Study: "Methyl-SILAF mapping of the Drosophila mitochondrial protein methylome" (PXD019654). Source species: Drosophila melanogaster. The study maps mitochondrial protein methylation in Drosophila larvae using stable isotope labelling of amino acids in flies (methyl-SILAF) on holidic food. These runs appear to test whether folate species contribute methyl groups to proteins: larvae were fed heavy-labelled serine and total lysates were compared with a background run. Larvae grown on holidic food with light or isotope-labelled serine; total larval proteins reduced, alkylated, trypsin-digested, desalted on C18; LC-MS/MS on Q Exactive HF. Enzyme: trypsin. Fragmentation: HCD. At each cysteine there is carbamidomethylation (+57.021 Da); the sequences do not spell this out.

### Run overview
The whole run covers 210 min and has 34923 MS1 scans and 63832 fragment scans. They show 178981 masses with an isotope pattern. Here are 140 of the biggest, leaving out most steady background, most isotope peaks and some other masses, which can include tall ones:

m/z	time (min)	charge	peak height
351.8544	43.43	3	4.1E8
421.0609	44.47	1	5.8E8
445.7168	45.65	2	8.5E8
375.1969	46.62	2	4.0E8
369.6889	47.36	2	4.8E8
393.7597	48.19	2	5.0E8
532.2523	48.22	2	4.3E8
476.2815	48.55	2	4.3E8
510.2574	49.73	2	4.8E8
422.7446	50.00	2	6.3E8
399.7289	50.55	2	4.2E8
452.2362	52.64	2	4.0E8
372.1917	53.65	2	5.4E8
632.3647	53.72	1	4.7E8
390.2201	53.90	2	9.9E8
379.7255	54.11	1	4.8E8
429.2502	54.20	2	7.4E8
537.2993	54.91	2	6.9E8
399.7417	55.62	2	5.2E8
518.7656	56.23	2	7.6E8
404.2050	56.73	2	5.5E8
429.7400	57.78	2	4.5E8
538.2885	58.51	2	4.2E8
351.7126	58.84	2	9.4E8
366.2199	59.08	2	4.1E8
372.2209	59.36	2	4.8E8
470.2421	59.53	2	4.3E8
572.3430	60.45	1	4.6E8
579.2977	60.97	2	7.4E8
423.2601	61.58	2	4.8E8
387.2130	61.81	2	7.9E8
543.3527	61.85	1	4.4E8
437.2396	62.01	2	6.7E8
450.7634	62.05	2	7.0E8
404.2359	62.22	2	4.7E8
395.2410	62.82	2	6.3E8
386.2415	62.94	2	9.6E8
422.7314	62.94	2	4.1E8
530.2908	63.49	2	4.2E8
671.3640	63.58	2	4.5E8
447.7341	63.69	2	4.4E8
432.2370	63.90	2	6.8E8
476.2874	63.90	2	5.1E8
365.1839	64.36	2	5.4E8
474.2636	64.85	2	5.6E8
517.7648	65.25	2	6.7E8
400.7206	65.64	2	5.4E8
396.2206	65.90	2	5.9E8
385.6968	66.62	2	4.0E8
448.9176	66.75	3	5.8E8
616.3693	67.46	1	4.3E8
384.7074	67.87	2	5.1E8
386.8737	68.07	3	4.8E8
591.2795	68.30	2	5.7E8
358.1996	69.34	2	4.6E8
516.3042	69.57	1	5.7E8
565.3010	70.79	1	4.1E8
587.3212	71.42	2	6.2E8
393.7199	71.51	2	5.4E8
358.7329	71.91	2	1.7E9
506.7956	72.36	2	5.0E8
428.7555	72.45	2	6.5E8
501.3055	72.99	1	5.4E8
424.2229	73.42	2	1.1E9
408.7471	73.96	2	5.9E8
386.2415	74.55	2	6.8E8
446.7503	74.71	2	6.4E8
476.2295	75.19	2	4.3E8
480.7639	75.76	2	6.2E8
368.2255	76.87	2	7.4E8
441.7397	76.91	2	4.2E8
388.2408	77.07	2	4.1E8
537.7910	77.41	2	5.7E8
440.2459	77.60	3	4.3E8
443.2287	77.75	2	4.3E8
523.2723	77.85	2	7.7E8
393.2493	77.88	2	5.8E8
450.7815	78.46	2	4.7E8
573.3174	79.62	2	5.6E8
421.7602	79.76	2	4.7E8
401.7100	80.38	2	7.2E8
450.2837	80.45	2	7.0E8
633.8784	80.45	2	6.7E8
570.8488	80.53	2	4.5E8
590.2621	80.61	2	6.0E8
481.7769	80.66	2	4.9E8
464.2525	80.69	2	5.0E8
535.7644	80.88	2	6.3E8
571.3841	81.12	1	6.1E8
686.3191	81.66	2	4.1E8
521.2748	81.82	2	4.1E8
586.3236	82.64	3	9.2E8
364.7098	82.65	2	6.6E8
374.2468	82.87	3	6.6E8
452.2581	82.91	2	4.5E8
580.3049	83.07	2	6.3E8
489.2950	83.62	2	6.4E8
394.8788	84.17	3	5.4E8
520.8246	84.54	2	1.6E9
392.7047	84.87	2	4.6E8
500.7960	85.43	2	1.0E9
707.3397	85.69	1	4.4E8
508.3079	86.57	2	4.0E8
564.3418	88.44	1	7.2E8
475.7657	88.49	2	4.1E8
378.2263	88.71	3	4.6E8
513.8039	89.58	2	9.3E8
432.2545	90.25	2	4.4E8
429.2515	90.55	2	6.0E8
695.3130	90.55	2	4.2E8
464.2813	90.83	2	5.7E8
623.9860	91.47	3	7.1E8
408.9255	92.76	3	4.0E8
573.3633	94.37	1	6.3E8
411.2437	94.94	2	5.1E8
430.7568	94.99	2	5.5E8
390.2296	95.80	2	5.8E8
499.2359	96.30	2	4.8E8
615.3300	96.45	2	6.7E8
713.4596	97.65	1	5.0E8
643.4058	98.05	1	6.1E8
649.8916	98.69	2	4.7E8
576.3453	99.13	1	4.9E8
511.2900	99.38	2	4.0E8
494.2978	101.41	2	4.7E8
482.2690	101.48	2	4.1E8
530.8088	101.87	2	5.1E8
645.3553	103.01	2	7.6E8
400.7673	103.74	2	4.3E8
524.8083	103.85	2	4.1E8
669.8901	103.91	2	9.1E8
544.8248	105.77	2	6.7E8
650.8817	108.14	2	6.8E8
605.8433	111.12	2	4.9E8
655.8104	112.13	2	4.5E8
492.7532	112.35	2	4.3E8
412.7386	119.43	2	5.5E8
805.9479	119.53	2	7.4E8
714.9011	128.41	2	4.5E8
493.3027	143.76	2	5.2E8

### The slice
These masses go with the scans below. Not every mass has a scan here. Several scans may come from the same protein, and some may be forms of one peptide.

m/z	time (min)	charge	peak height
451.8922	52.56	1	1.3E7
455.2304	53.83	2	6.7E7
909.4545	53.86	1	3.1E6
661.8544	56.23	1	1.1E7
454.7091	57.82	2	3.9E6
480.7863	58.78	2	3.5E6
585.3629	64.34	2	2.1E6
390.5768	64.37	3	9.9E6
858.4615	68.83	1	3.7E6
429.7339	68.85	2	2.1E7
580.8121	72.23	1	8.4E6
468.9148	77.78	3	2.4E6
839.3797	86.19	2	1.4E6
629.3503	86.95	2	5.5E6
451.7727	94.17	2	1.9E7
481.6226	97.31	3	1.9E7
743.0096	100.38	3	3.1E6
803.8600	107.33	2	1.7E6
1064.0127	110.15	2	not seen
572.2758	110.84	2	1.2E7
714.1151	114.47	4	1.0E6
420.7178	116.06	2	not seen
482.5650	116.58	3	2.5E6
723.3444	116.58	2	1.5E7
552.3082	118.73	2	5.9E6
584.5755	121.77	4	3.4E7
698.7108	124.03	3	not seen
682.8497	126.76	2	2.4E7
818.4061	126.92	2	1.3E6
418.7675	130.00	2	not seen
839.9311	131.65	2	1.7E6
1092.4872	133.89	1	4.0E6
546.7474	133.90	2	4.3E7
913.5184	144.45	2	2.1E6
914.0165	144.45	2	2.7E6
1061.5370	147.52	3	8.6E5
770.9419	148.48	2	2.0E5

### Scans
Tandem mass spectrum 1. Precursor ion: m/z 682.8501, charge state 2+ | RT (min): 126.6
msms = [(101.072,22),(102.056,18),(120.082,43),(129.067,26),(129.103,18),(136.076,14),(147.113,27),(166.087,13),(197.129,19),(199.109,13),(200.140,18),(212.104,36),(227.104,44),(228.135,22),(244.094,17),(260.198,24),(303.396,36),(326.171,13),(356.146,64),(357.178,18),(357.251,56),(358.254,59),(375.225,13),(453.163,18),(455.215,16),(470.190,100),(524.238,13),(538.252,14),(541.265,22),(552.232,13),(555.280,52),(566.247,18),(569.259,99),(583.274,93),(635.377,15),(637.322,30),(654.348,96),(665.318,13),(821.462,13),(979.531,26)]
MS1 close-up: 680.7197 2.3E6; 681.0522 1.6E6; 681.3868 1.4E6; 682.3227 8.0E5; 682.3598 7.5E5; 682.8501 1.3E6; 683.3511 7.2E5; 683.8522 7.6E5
Matched peaks:
y1 147.113
y2 260.198
y3 375.225
y5 635.377
y6 821.462
y8 979.531
b2 129.067
y1-H2O 129.103
a2 101.072
immonium E 102.056
immonium F 120.082
Likeliest peptide: GAEQGTWFLDLK
Reliability: fairly confident
Next best: none close
Source protein: Hydroxysteroid dehydrogenase-like protein 2 (Hsdl2, Q9VB10)

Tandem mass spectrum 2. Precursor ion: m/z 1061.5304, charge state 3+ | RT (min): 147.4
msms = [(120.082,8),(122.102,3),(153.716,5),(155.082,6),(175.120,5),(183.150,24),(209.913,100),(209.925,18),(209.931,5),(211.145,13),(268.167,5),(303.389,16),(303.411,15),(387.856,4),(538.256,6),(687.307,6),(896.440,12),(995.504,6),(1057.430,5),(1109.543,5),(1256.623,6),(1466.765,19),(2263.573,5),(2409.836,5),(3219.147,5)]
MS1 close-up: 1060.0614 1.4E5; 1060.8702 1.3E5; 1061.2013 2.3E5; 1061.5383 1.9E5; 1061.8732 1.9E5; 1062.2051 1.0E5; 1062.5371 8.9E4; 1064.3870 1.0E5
Matched peaks:
y8 896.440
y9 995.504
y10 1109.543
y11 1256.623
y13 1466.765
b6 687.307
b5-H2O 538.256
int(GPI) 268.167
immonium F 120.082
Likeliest peptide: ETDPIMEEEIFGPILPIFNVESAYDAIK picked at isotope +2
Reliability: tentative
Next best: none close
Source protein: Aldehyde dehydrogenase type III, isoform Q (Aldh-III, A0A0C4DHC8), if the peptide is right

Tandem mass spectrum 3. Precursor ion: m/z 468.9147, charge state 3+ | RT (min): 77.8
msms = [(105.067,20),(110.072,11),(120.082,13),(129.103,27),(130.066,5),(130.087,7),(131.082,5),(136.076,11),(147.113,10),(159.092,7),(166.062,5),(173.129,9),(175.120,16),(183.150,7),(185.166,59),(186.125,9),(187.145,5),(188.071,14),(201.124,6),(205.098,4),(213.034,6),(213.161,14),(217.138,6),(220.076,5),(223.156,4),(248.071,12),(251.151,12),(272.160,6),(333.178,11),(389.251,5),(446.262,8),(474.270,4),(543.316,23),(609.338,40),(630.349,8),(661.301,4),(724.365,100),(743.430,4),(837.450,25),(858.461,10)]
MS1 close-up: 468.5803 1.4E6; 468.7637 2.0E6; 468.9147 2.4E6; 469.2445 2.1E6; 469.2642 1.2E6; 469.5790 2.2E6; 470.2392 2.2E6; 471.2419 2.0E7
Matched peaks:
y1 147.113
y3 333.178
y4 446.262
y5 543.316
y5++ 272.160
y6 630.349
y7 743.430
y8 858.461
b2 248.071
b6 661.301
y1-H2O 129.103
y1-NH3 130.087
a2 220.076
Likeliest peptide: SCLGKDLSPLGEK picked at isotope +1
Reliability: confident
Next best: none close
Source protein: Aldehyde dehydrogenase type III, isoform Q (Aldh-III, A0A0C4DHC8)

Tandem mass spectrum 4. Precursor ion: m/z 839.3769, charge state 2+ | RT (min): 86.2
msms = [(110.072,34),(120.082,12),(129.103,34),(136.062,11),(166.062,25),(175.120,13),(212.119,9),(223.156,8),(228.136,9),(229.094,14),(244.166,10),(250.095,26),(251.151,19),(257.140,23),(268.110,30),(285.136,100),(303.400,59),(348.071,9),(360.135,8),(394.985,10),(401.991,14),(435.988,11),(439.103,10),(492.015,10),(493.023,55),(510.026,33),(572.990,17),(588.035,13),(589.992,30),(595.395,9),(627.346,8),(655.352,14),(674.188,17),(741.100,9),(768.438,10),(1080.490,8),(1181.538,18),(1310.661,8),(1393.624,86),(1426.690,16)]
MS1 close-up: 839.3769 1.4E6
Matched peaks:
y1 175.120
y9 1080.490
y10 1181.538
y12 1393.624
b2 285.136
a2 257.140
immonium H 110.072
immonium F 120.082
Likeliest peptide: FHPDTGELQNFCGR
Reliability: leaning
Next best: none close
Source protein: Sideroflexin-2 (Sfxn2, Q9VVW3), if the peptide is right

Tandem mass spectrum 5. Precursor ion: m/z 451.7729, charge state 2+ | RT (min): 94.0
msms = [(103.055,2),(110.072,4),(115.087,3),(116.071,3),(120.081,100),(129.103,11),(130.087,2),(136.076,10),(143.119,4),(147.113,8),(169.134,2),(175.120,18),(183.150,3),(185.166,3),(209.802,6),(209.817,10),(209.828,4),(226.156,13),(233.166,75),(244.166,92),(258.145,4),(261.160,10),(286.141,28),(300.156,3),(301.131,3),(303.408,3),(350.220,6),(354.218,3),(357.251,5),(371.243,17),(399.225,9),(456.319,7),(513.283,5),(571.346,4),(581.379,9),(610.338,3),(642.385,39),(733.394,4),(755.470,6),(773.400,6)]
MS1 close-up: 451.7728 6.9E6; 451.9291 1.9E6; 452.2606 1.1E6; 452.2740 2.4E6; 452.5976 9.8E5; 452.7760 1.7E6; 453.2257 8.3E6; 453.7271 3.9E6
Matched peaks:
y1 147.113
y2 244.166
y3 357.251
y4 456.319
y5 571.346
y6 642.385
y7 755.470
b2 261.160
y1-H2O 129.103
y1-NH3 130.087
y2-H2O 226.156
a2 233.166
int(ADV) 286.141
int(IAD) 300.156
int(IADV) 399.225
immonium F 120.081
Likeliest peptide: FIADVIPK
Reliability: confident
Next best: none close
Source protein: Aldehyde dehydrogenase type III, isoform Q (Aldh-III, A0A0C4DHC8)

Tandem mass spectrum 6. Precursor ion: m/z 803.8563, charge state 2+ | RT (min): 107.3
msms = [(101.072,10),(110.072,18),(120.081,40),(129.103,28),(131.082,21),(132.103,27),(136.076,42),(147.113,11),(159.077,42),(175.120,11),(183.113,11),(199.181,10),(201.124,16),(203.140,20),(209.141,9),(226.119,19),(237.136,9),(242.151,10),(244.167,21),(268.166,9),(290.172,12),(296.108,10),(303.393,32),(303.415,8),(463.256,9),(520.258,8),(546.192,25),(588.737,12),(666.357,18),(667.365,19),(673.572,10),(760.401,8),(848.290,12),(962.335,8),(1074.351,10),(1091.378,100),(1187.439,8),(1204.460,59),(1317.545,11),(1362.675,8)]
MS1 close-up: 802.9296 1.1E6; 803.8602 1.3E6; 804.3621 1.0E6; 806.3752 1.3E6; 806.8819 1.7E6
Matched peaks:
y1 132.103
y2 203.140
y3 290.172
b6 848.290
b7 962.335
b8 1091.378
b8++ 546.192
b9 1204.460
b10 1317.545
b8-NH3 1074.351
b9-NH3 1187.439
a2 296.108
int(SA-CO) 131.082
int(SA) 159.077
int(IS-H2O) 183.113
int(IS) 201.124
immonium H 110.072
immonium Y 136.076
Likeliest peptide: CYEEHENEIISAL
Reliability: confident
Next best: none close
Source protein: Aldehyde dehydrogenase type III, isoform Q (Aldh-III, A0A0C4DHC8)

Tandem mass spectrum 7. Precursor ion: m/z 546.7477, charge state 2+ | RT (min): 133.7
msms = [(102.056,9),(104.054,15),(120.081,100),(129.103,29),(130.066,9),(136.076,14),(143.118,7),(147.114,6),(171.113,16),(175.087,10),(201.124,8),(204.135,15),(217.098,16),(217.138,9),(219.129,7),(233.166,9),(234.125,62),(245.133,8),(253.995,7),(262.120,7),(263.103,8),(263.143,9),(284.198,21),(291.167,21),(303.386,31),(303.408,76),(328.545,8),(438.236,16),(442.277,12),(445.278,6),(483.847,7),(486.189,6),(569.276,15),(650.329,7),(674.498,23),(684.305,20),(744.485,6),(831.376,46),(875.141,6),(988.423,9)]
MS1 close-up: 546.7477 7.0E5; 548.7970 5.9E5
Matched peaks:
y1 147.114
y2 204.135
y3 291.167
y4 438.236
y5 569.276
y6 684.305
y7 831.376
b2 262.120
y1-H2O 129.103
a2 234.125
int(FD) 263.103
immonium M 104.054
immonium F 120.081
Likeliest peptide: NFFDMFSGK
Reliability: confident
Next best: none close
Source protein: Hydroxysteroid dehydrogenase-like protein 2 (Hsdl2, Q9VB10)

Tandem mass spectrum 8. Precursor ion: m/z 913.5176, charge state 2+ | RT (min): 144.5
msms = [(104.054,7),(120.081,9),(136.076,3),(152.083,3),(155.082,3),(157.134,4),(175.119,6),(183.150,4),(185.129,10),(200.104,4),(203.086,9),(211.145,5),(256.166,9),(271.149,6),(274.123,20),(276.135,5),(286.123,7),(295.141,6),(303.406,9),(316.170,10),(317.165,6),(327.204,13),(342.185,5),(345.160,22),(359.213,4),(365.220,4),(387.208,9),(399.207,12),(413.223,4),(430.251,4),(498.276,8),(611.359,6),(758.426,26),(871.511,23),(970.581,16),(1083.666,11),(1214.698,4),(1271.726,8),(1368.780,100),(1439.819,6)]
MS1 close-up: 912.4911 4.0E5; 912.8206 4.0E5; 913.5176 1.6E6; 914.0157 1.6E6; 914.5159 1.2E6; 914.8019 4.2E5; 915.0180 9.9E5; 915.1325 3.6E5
Matched peaks:
y1 175.119
y6 758.426
y7 871.511
y8 970.581
y9 1083.666
y10 1214.698
y11 1271.726
y12 1368.780
y13 1439.819
b2 185.129
b3 316.170
b4 387.208
a2 157.134
a4 359.213
int(PG) 155.082
int(LP-CO) 183.150
int(AM) 203.086
int(LP) 211.145
int(AMA) 274.123
int(PGM) 286.123
int(AMAA) 345.160
int(PGML) 399.207
int(PGMLV) 498.276
int(PGMLVL) 611.359
immonium M 104.054
Likeliest peptide: IAMAAPGMLVLPLIMER
Reliability: fairly confident
Next best: none close
Source protein: Sideroflexin-2 (Sfxn2, Q9VVW3)

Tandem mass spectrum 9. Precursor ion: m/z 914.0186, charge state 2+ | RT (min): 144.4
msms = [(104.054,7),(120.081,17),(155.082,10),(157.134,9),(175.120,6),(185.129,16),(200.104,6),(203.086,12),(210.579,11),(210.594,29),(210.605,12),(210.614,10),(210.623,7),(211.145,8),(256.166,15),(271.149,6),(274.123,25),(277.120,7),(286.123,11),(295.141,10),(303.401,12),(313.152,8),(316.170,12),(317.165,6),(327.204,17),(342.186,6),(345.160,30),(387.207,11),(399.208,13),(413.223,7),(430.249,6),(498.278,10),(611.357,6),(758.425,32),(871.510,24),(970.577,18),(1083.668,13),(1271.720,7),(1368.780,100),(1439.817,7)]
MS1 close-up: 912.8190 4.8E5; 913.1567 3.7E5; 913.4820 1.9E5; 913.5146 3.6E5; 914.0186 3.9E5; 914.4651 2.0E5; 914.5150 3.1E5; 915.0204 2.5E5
Matched peaks:
y1 175.120
y6 758.425
y7 871.510
y8 970.577
y9 1083.668
y11 1271.720
y12 1368.780
y13 1439.817
b2 185.129
b3 316.170
b4 387.207
a2 157.134
int(PG) 155.082
int(AM) 203.086
int(LP) 211.145
int(AMA) 274.123
int(PGM) 286.123
int(AMAA) 345.160
int(PGML) 399.208
int(PGMLV) 498.278
int(PGMLVL) 611.357
immonium M 104.054
Likeliest peptide: IAMAAPGMLVLPLIMER picked at isotope +1
Reliability: confident
Next best: none close
Source protein: Sideroflexin-2 (Sfxn2, Q9VVW3)

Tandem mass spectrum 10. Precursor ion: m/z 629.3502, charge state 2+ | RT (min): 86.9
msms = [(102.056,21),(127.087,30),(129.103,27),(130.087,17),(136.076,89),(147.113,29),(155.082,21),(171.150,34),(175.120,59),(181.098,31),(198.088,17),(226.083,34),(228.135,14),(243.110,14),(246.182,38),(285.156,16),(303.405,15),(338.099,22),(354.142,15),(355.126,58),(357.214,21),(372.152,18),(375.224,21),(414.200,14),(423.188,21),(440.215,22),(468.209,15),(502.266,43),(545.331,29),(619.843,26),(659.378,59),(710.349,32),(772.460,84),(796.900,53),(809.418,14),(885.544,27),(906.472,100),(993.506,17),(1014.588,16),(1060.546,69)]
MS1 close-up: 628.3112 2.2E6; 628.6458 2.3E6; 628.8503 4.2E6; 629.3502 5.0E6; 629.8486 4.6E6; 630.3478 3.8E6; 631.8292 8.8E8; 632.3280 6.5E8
Matched peaks:
y1 147.113
y2 246.182
y3 375.224
y5 545.331
y6 659.378
y7 772.460
y8 885.544
y9 1014.588
b2 243.110
b3 372.152
y1-H2O 129.103
y1-NH3 130.087
y3-H2O 357.214
b2-NH3 226.083
b3-H2O 354.142
b3-NH3 355.126
b4-NH3 468.209
b9-H2O 993.506
precursor-H2O++ 619.843
int(IN) 228.135
int(ING) 285.156
int(NGIE) 414.200
immonium E 102.056
Likeliest peptide: QNEIINGIEVK picked at isotope +1
Reliability: confident
Next best: none close
Source protein: Sideroflexin-2 (Sfxn2, Q9VVW3)

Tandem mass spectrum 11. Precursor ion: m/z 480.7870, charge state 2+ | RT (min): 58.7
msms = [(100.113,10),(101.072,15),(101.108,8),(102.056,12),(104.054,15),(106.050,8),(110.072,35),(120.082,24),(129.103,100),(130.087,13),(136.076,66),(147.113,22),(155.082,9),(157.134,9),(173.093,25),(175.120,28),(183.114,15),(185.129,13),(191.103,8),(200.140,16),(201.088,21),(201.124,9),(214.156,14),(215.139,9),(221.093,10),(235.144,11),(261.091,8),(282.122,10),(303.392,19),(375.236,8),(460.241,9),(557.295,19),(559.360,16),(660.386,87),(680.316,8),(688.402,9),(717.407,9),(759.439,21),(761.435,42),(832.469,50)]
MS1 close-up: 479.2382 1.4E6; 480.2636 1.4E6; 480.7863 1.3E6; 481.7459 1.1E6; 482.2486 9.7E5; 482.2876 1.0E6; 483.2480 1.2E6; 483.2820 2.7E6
Matched peaks:
y1 175.120
y5 660.386
y6 761.435
y7 832.469
b2 200.140
b2-NH3 183.114
a1 101.108
immonium Q 101.072
immonium F 120.082
Likeliest peptide: KATPLFQR
Reliability: confident
Next best: none close
Source protein: Sideroflexin-2 (Sfxn2, Q9VVW3)

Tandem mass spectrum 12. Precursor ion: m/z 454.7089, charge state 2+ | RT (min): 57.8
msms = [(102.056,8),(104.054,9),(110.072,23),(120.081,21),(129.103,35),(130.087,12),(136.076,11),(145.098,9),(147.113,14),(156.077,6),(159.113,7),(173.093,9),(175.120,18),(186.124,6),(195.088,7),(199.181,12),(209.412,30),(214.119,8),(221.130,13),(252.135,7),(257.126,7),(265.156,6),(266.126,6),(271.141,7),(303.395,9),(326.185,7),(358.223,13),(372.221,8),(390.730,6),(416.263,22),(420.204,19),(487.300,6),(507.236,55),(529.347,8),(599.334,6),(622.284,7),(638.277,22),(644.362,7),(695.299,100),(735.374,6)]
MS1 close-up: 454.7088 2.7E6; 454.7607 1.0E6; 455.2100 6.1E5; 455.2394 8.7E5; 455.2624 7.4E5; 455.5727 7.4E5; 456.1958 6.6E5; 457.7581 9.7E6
Matched peaks:
y1 175.120
y4 420.204
y5 507.236
y6 638.277
y7 695.299
b3 214.119
b4 271.141
a3 186.124
immonium M 104.054
Likeliest peptide: GGVGMSGMGR
Reliability: confident
Next best: none close
Source protein: Aldehyde dehydrogenase type III, isoform Q (Aldh-III, A0A0C4DHC8)

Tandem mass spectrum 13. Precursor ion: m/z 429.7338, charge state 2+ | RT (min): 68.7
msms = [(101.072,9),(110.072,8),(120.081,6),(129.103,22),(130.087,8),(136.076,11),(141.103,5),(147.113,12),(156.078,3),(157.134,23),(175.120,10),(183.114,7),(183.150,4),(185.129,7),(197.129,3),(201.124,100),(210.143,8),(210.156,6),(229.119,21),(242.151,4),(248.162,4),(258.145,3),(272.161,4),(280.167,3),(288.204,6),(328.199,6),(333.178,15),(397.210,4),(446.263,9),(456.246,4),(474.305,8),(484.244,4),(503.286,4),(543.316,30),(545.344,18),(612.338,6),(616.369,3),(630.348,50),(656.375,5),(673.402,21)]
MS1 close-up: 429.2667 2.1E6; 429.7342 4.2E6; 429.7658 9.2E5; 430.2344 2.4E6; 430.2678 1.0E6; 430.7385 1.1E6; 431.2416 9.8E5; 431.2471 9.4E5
Matched peaks:
y1 147.113
y3 333.178
y4 446.263
y5 543.316
y5++ 272.161
y6 630.348
b2 229.119
y1-H2O 129.103
y1-NH3 130.087
y2-H2O 258.145
y6-H2O 612.338
a2 201.124
int(PLGE) 397.210
Likeliest peptide: DLSPLGEK
Reliability: confident
Next best: none close
Source protein: Aldehyde dehydrogenase type III, isoform Q (Aldh-III, A0A0C4DHC8)

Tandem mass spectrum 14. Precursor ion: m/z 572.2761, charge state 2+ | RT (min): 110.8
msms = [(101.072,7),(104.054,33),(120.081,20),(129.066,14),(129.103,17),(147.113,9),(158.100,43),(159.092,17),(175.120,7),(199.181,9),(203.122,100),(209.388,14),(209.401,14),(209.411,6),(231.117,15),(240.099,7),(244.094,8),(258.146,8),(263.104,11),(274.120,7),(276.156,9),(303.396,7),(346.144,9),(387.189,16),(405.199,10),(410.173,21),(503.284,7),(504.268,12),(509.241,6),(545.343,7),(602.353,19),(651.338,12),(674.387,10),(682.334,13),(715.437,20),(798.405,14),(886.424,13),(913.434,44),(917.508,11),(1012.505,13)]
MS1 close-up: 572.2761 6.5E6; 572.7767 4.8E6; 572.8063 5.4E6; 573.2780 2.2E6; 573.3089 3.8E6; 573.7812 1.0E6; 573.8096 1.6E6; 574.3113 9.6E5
Matched peaks:
y1 147.113
y2 276.156
y3 405.199
y4 504.268
y5 651.338
y6 798.405
y7 913.434
y8 1012.505
b2 231.117
b3 346.144
y1-H2O 129.103
y2-H2O 258.146
y3-H2O 387.189
a2 203.122
int(DF) 263.104
int(DFF) 410.173
int(VDFF) 509.241
immonium M 104.054
immonium F 120.081
Likeliest peptide: MVDFFVEEK
Reliability: confident
Next best: none close
Source protein: Hydroxysteroid dehydrogenase-like protein 2 (Hsdl2, Q9VB10)

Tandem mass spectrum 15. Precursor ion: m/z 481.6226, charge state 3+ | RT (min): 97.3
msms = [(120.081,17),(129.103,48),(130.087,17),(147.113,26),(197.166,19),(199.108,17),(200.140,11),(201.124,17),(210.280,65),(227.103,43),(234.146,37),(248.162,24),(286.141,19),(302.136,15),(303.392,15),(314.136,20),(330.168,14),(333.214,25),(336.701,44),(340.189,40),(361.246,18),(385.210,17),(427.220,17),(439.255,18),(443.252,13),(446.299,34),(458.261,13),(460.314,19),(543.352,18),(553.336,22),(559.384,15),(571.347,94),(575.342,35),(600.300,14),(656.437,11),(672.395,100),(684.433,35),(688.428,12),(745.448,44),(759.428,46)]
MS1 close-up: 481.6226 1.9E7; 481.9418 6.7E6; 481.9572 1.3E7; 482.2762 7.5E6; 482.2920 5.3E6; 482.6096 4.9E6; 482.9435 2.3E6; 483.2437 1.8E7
Matched peaks:
y1 147.113
y2 234.146
y3 333.214
y4 446.299
y5 575.342
y6 672.395
y6++ 336.701
y7 759.428
b4 458.261
b5 571.347
b6 684.433
y1-H2O 129.103
y1-NH3 130.087
b5-H2O 553.336
a5 543.352
a6 656.437
int(PE-CO) 199.108
int(SL) 201.124
int(PE) 227.103
int(SPE) 314.136
int(IES) 330.168
int(PEI) 340.189
int(LSPE) 427.220
int(PEIV) 439.255
int(IESL) 443.252
Likeliest peptide: KIESLLSPEIVSK
Reliability: confident
Next best: none close
Source protein: Hydroxysteroid dehydrogenase-like protein 2 (Hsdl2, Q9VB10)
Probable co-eluting peptide: VSDLGQVGEVVITK (3+), giving y2 248.162, b3 302.136, y3 361.246, y4 460.314, y5 559.384, b6 600.300, y6 688.428, y7 745.448

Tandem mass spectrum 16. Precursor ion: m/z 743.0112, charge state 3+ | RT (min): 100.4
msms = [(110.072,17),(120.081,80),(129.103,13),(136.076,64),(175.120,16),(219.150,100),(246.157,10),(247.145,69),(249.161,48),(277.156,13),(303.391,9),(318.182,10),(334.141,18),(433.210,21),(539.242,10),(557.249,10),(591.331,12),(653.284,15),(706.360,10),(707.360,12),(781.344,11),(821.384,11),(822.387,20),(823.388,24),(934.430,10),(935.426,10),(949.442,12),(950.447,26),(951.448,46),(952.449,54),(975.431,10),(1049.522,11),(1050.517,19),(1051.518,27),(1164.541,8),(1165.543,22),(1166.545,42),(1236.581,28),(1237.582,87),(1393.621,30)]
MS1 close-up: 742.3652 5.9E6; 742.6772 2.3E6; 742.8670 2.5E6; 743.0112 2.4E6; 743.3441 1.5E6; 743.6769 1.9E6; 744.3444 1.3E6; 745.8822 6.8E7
Matched peaks:
y1 175.120
y4 539.242
y5 653.284
y6 781.344
y12 1393.621
y17++ 975.431
b2 277.156
a2 249.161
immonium H 110.072
immonium F 120.081
immonium Y 136.076
Likeliest peptide: LYNSAFHPDTGELQNFCGR picked at isotope +1
Reliability: fairly confident
Next best: LYNSAFHPDTEGLQNFCGR picked at isotope +1 - doubtful
Source protein: Sideroflexin-2 (Sfxn2, Q9VVW3)

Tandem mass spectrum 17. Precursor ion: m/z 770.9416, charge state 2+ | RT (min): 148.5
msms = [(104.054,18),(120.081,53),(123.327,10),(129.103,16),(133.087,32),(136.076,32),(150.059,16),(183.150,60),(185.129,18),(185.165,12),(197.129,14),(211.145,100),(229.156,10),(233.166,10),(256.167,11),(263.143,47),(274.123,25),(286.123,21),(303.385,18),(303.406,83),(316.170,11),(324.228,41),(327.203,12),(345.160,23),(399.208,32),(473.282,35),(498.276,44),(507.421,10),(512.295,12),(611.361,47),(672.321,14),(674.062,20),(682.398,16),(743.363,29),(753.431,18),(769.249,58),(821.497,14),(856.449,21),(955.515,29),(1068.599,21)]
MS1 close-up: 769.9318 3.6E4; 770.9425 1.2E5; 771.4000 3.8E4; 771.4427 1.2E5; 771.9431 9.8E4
Compared with scan 8, the neutral mass is about 285.15 Da lighter. Shared peaks include scan 8's b2 and b3. Shifted by that mass: that scan's y6 to 473.282 (y4 here).
Matched peaks:
y1 150.059
y2 263.143
y4 473.282
b2 185.129
b3 316.170
b8 743.363
b9 856.449
b10 955.515
b11 1068.599
int(AMA) 274.123
int(PGM) 286.123
int(LPL) 324.228
int(AMAA) 345.160
int(PGML) 399.208
int(PGMLV) 498.276
int(PGMLVL) 611.361
immonium M 104.054
Likeliest peptide: IAMAAPGMLVLPLIM
Reliability: confident
Next best: none close
Source protein: Sideroflexin-2 (Sfxn2, Q9VVW3)

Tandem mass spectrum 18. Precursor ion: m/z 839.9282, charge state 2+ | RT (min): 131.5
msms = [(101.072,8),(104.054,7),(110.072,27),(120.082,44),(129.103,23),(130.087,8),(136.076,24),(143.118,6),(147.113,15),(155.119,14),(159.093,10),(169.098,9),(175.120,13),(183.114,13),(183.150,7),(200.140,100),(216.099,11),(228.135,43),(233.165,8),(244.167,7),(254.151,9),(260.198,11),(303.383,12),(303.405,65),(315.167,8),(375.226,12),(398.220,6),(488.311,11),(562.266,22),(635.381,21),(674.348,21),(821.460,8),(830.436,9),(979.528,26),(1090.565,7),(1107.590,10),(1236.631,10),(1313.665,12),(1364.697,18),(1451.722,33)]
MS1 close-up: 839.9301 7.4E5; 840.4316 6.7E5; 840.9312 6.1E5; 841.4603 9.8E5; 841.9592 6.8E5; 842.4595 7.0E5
Against scan 1, this peptide measures about 314.16 Da heavier. The peaks in common include scan 1's y1, y2, y3, y5, y6 and y8.
Matched peaks:
y1 147.113
y2 260.198
y3 375.226
y4 488.311
y5 635.381
y6 821.460
y8 979.528
y9 1107.590
y10 1236.631
y12 1364.697
y13 1451.722
b2 228.135
b3 315.167
y1-H2O 129.103
y1-NH3 130.087
y9-NH3 1090.565
a2 200.140
int(SGA) 216.099
int(WFLD) 562.266
immonium Q 101.072
immonium F 120.082
immonium W 159.093
Likeliest peptide: NISGAEQGTWFLDLK
Reliability: confident
Next best: none close
Source protein: Hydroxysteroid dehydrogenase-like protein 2 (Hsdl2, Q9VB10)

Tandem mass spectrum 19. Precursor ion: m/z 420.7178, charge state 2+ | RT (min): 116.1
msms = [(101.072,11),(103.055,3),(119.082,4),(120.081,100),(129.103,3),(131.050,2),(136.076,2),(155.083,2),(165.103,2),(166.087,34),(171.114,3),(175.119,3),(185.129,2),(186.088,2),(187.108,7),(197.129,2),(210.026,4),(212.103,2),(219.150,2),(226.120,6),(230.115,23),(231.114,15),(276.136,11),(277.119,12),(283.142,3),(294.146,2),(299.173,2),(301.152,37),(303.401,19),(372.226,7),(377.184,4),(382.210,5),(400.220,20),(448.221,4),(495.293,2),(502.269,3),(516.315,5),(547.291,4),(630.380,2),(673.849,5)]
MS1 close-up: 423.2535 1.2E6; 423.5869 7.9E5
Matched peaks:
y1 166.087
y2 294.146
b2 230.115
b3 301.152
b4 400.220
b5 547.291
y2-H2O 276.136
y2-NH3 277.119
b2-H2O 212.103
b3-H2O 283.142
b4-H2O 382.210
a4 372.226
int(AV) 171.114
int(QAV) 299.173
immonium Q 101.072
immonium F 120.081
Likeliest peptide: TQAVFQF
Reliability: confident
Next best: none close
Source protein: Hydroxysteroid dehydrogenase-like protein 2 (Hsdl2, Q9VB10)

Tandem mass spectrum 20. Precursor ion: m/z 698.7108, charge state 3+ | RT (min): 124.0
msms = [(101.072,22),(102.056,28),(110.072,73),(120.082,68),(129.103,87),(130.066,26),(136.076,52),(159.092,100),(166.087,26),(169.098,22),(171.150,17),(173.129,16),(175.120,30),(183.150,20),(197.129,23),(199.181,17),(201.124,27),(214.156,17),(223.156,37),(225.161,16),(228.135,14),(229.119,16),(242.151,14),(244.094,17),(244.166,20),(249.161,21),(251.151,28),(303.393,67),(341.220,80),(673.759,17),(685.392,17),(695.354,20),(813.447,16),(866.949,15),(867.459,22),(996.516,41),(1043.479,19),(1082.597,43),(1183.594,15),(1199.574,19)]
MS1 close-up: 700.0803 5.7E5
Matched peaks:
y2 244.166
y3 341.220
y6 685.392
y7 813.447
b2 251.151
b8 996.516
y1-H2O 129.103
a2 223.156
int(LD-CO) 201.124
int(QL-CO) 214.156
int(VQ) 228.135
int(LD) 229.119
int(QL) 242.151
immonium Q 101.072
immonium E 102.056
immonium H 110.072
immonium F 120.082
immonium W 159.092
Likeliest peptide: HILFQLDEWVQSEKPPK
Reliability: fairly confident
Next best: none close
Source protein: Aldehyde dehydrogenase type III, isoform Q (Aldh-III, A0A0C4DHC8)

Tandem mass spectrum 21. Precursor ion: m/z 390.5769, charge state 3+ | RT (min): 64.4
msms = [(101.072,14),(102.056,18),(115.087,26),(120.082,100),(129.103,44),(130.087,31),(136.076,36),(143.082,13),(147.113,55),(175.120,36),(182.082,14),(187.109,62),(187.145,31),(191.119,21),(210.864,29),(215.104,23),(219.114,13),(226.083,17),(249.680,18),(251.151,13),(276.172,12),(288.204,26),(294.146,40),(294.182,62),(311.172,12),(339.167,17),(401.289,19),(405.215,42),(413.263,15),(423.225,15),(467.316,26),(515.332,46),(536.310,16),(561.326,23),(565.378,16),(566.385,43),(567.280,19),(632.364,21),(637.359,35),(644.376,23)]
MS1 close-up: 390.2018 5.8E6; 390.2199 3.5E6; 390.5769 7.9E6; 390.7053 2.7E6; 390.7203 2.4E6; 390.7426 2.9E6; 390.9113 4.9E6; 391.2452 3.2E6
Matched peaks:
y1 175.120
y2 288.204
y3 401.289
y4 515.332
y5 644.376
b3 413.263
immonium Q 101.072
immonium E 102.056
Likeliest peptide: RKQLENLLR
Reliability: fairly confident
Next best: none close
Source protein: Aldehyde dehydrogenase type III, isoform Q (Aldh-III, A0A0C4DHC8)

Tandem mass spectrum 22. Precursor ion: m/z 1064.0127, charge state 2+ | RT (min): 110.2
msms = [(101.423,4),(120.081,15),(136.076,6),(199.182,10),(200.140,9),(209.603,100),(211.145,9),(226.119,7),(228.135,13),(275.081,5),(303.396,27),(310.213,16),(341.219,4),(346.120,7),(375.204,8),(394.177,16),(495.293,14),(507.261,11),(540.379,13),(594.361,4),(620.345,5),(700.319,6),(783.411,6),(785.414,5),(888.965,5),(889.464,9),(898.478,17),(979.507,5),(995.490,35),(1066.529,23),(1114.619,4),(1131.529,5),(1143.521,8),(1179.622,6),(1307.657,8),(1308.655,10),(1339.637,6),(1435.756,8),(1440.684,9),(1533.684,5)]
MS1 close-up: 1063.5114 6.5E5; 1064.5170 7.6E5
Matched peaks:
y3 394.177
y4 507.261
y5 620.345
y6 783.411
y8 995.490
y9 1066.529
y10 1179.622
y11 1339.637
y12 1440.684
b3 341.219
b10 1131.529
a2 199.182
int(CGQ) 346.120
immonium Y 136.076
Likeliest peptide: LINCGQTCIAPDYILCSK picked at isotope +1
Reliability: confident
Next best: none close
Source protein: Aldehyde dehydrogenase type III, isoform Q (Aldh-III, A0A0C4DHC8)

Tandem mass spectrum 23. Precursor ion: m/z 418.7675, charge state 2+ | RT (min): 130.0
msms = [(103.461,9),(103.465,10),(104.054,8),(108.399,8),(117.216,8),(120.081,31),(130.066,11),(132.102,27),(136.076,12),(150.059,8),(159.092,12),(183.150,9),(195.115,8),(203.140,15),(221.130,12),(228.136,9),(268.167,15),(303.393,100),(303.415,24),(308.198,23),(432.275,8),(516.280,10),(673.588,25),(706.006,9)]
Matched peaks: none
Likeliest peptide: not identified

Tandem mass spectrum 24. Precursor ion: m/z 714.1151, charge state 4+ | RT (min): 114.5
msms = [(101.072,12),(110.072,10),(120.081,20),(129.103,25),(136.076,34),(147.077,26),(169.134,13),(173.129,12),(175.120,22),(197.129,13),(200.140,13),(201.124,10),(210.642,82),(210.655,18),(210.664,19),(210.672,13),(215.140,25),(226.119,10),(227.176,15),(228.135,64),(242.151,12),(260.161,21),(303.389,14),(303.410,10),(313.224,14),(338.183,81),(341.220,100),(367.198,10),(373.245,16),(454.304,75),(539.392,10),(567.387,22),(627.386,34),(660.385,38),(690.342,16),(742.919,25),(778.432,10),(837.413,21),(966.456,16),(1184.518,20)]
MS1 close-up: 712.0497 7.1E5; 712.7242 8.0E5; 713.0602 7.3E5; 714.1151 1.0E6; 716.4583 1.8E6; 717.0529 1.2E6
Matched peaks:
y1 175.120
y5 660.385
y14++ 742.919
y15++ 778.432
b3 226.119
a2 101.072
immonium F 120.081
Likeliest peptide: GAPVENEAAAEDAAAPASGGDVKIPQLFR picked at isotope +2
Reliability: tentative
Next best: none close
Source protein: Hydroxysteroid dehydrogenase-like protein 2 (Hsdl2, Q9VB10), if the peptide is right

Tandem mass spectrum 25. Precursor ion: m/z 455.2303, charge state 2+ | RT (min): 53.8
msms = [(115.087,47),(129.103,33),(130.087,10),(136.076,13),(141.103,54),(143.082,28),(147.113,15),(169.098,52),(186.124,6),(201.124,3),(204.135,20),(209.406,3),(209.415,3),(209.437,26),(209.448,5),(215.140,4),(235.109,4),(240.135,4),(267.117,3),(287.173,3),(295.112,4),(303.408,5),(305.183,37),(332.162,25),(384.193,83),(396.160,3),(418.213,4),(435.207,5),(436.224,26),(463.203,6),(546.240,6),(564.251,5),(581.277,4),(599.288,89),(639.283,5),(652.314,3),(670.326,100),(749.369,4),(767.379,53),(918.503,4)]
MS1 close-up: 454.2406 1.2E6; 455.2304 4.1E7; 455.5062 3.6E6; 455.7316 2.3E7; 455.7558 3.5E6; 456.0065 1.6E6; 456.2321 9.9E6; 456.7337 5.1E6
Matched peaks:
y1 147.113
y2 204.135
y3 305.183
y4 436.224
y5 599.288
y6 670.326
y7 767.379
y7++ 384.193
b2 143.082
b3 240.135
y1-H2O 129.103
y1-NH3 130.087
y2-H2O 186.124
y3-H2O 287.173
y4-H2O 418.213
y5-H2O 581.277
y6-H2O 652.314
y7-H2O 749.369
a2 115.087
int(AP-CO) 141.103
int(AP) 169.098
int(AY) 235.109
int(YM-CO) 267.117
int(YM) 295.112
int(PAY) 332.162
int(YMT) 396.160
int(PAYM) 463.203
int(PAYMT) 564.251
immonium Y 136.076
Likeliest peptide: AAPAYMTGK
Reliability: confident
Next best: none close
Source protein: Hydroxysteroid dehydrogenase-like protein 2 (Hsdl2, Q9VB10)

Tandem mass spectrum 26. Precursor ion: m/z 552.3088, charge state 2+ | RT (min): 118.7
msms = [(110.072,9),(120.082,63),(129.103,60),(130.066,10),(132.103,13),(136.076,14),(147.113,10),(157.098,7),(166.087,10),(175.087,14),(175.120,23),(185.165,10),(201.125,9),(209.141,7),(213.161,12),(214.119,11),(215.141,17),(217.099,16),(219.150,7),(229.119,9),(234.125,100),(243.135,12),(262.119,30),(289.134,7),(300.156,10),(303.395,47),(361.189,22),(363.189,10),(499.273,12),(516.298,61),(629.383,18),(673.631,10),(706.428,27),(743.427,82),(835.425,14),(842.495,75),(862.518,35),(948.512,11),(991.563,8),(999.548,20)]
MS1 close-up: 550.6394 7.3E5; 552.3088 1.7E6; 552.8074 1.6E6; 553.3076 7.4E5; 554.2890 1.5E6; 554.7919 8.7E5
Matched peaks:
y1 175.120
y4 516.298
y5 629.383
y6 743.427
y7 842.495
b2 262.119
b3 361.189
y2-NH3 289.134
y4-NH3 499.273
a2 234.125
int(VN) 214.119
immonium F 120.082
Likeliest peptide: NFVNIPLMR
Reliability: confident
Next best: none close
Source protein: Sideroflexin-2 (Sfxn2, Q9VVW3)

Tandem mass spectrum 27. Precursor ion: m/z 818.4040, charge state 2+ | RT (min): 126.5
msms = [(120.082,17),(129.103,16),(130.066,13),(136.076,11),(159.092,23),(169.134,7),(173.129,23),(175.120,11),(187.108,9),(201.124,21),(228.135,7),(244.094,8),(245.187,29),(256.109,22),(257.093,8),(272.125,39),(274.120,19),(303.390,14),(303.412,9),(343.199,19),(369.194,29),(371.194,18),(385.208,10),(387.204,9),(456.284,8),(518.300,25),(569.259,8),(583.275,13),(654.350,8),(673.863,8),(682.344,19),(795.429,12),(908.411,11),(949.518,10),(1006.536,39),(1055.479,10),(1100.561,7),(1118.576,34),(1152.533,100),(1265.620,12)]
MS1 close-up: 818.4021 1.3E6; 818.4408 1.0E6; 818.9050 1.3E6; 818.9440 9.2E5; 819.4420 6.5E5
Matched peaks:
y1 175.120
y10 908.411
y11 1055.479
y12 1152.533
y13 1265.620
b3 272.125
b4 371.194
a2 129.103
a4 343.199
immonium F 120.082
Likeliest peptide: GVDVLPFGGVGMSGMGR
Reliability: fairly confident
Next best: none close
Source protein: Aldehyde dehydrogenase type III, isoform Q (Aldh-III, A0A0C4DHC8)

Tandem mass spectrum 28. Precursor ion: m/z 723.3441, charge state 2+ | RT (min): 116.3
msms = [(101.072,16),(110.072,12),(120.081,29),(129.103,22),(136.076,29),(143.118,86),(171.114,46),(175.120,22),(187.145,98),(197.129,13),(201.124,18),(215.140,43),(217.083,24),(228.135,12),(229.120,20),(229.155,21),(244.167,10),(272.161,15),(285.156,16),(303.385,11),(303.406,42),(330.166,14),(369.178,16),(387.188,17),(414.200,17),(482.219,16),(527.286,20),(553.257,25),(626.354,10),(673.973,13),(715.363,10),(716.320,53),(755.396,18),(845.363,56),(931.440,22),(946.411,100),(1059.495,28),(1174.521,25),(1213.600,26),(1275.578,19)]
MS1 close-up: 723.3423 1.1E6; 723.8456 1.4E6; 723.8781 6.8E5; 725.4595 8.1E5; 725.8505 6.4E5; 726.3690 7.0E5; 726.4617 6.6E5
Matched peaks:
y1 175.120
y3 482.219
y4 553.257
y5 716.320
y6 845.363
y7 946.411
y8 1059.495
y9 1174.521
y10 1275.578
b2 171.114
b3 272.161
b4 387.188
b4-H2O 369.178
a2 143.118
a3 244.167
int(IT-CO) 187.145
int(IT-H2O) 197.129
int(DL-CO) 201.124
int(IT) 215.140
int(TD) 217.083
int(DL) 229.120
int(ITD) 330.166
immonium F 120.081
immonium Y 136.076
Likeliest peptide: GITDLTEYACFR
Reliability: confident
Next best: none close
Source protein: Hydroxysteroid dehydrogenase-like protein 2 (Hsdl2, Q9VB10)

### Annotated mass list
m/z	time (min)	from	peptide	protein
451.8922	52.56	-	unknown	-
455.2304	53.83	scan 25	AAPAYMTGK	Hsdl2
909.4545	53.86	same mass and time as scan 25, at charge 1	AAPAYMTGK	Hsdl2
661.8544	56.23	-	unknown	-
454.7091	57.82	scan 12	GGVGMSGMGR	Aldh-III
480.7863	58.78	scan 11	KATPLFQR	Sfxn2
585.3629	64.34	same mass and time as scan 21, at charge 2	RKQLENLLR	Aldh-III
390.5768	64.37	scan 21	RKQLENLLR	Aldh-III
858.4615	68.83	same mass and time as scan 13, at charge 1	DLSPLGEK	Aldh-III
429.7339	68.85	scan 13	DLSPLGEK	Aldh-III
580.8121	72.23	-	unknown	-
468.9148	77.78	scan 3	SCLGKDLSPLGEK picked at isotope +1	Aldh-III
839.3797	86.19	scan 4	FHPDTGELQNFCGR (uncertain)	Sfxn2, if the peptide is right
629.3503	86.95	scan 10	QNEIINGIEVK picked at isotope +1	Sfxn2
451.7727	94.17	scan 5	FIADVIPK	Aldh-III
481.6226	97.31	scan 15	KIESLLSPEIVSK	Hsdl2
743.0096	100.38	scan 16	LYNSAFHPDTGELQNFCGR picked at isotope +1	Sfxn2
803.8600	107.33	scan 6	CYEEHENEIISAL	Aldh-III
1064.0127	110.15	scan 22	LINCGQTCIAPDYILCSK picked at isotope +1	Aldh-III
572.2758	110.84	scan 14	MVDFFVEEK	Hsdl2
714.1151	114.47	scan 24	GAPVENEAAAEDAAAPASGGDVKIPQLFR picked at isotope +2 (uncertain)	Hsdl2, if the peptide is right
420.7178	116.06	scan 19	TQAVFQF	Hsdl2
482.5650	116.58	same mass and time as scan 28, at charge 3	GITDLTEYACFR	Hsdl2
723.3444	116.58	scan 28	GITDLTEYACFR	Hsdl2
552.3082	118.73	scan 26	NFVNIPLMR	Sfxn2
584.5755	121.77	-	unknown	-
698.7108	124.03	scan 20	HILFQLDEWVQSEKPPK	Aldh-III
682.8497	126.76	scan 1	GAEQGTWFLDLK	Hsdl2
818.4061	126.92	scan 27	GVDVLPFGGVGMSGMGR	Aldh-III
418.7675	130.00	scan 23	unknown	-
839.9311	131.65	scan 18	NISGAEQGTWFLDLK	Hsdl2
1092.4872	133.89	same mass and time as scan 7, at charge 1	NFFDMFSGK	Hsdl2
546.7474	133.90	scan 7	NFFDMFSGK	Hsdl2
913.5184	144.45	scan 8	IAMAAPGMLVLPLIMER	Sfxn2
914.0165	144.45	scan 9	IAMAAPGMLVLPLIMER picked at isotope +1	Sfxn2
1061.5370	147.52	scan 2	ETDPIMEEEIFGPILPIFNVESAYDAIK picked at isotope +2 (uncertain)	Aldh-III, if the peptide is right
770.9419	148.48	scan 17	IAMAAPGMLVLPLIM	Sfxn2

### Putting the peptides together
- Scans 1, 7, 14, 15, 18, 19, 25 and 28: 8 peptides of Hydroxysteroid dehydrogenase-like protein 2 (Hsdl2, Q9VB10). These scans cover residues 254-265, 272-280, 310-344, 369-377 and 380-388 of its 412 residues. Scan 24 may belong here too.
- Scans 3, 5, 6, 12, 13, 20, 21, 22 and 27: 9 peptides of Aldehyde dehydrogenase type III, isoform Q (Aldh-III, A0A0C4DHC8). These scans cover residues 93-114, 139-155, 215-222, 303-320, 462-478 and 493-505 of its 564 residues. Scan 2 may belong here too.
- Scans 8, 9, 10, 11, 16, 17 and 26: 6 peptides of Sideroflexin-2 (Sfxn2, Q9VVW3). These scans cover residues 73-91, 171-178, 189-208 and 234-250 of its 327 residues. Scan 4 may belong here too.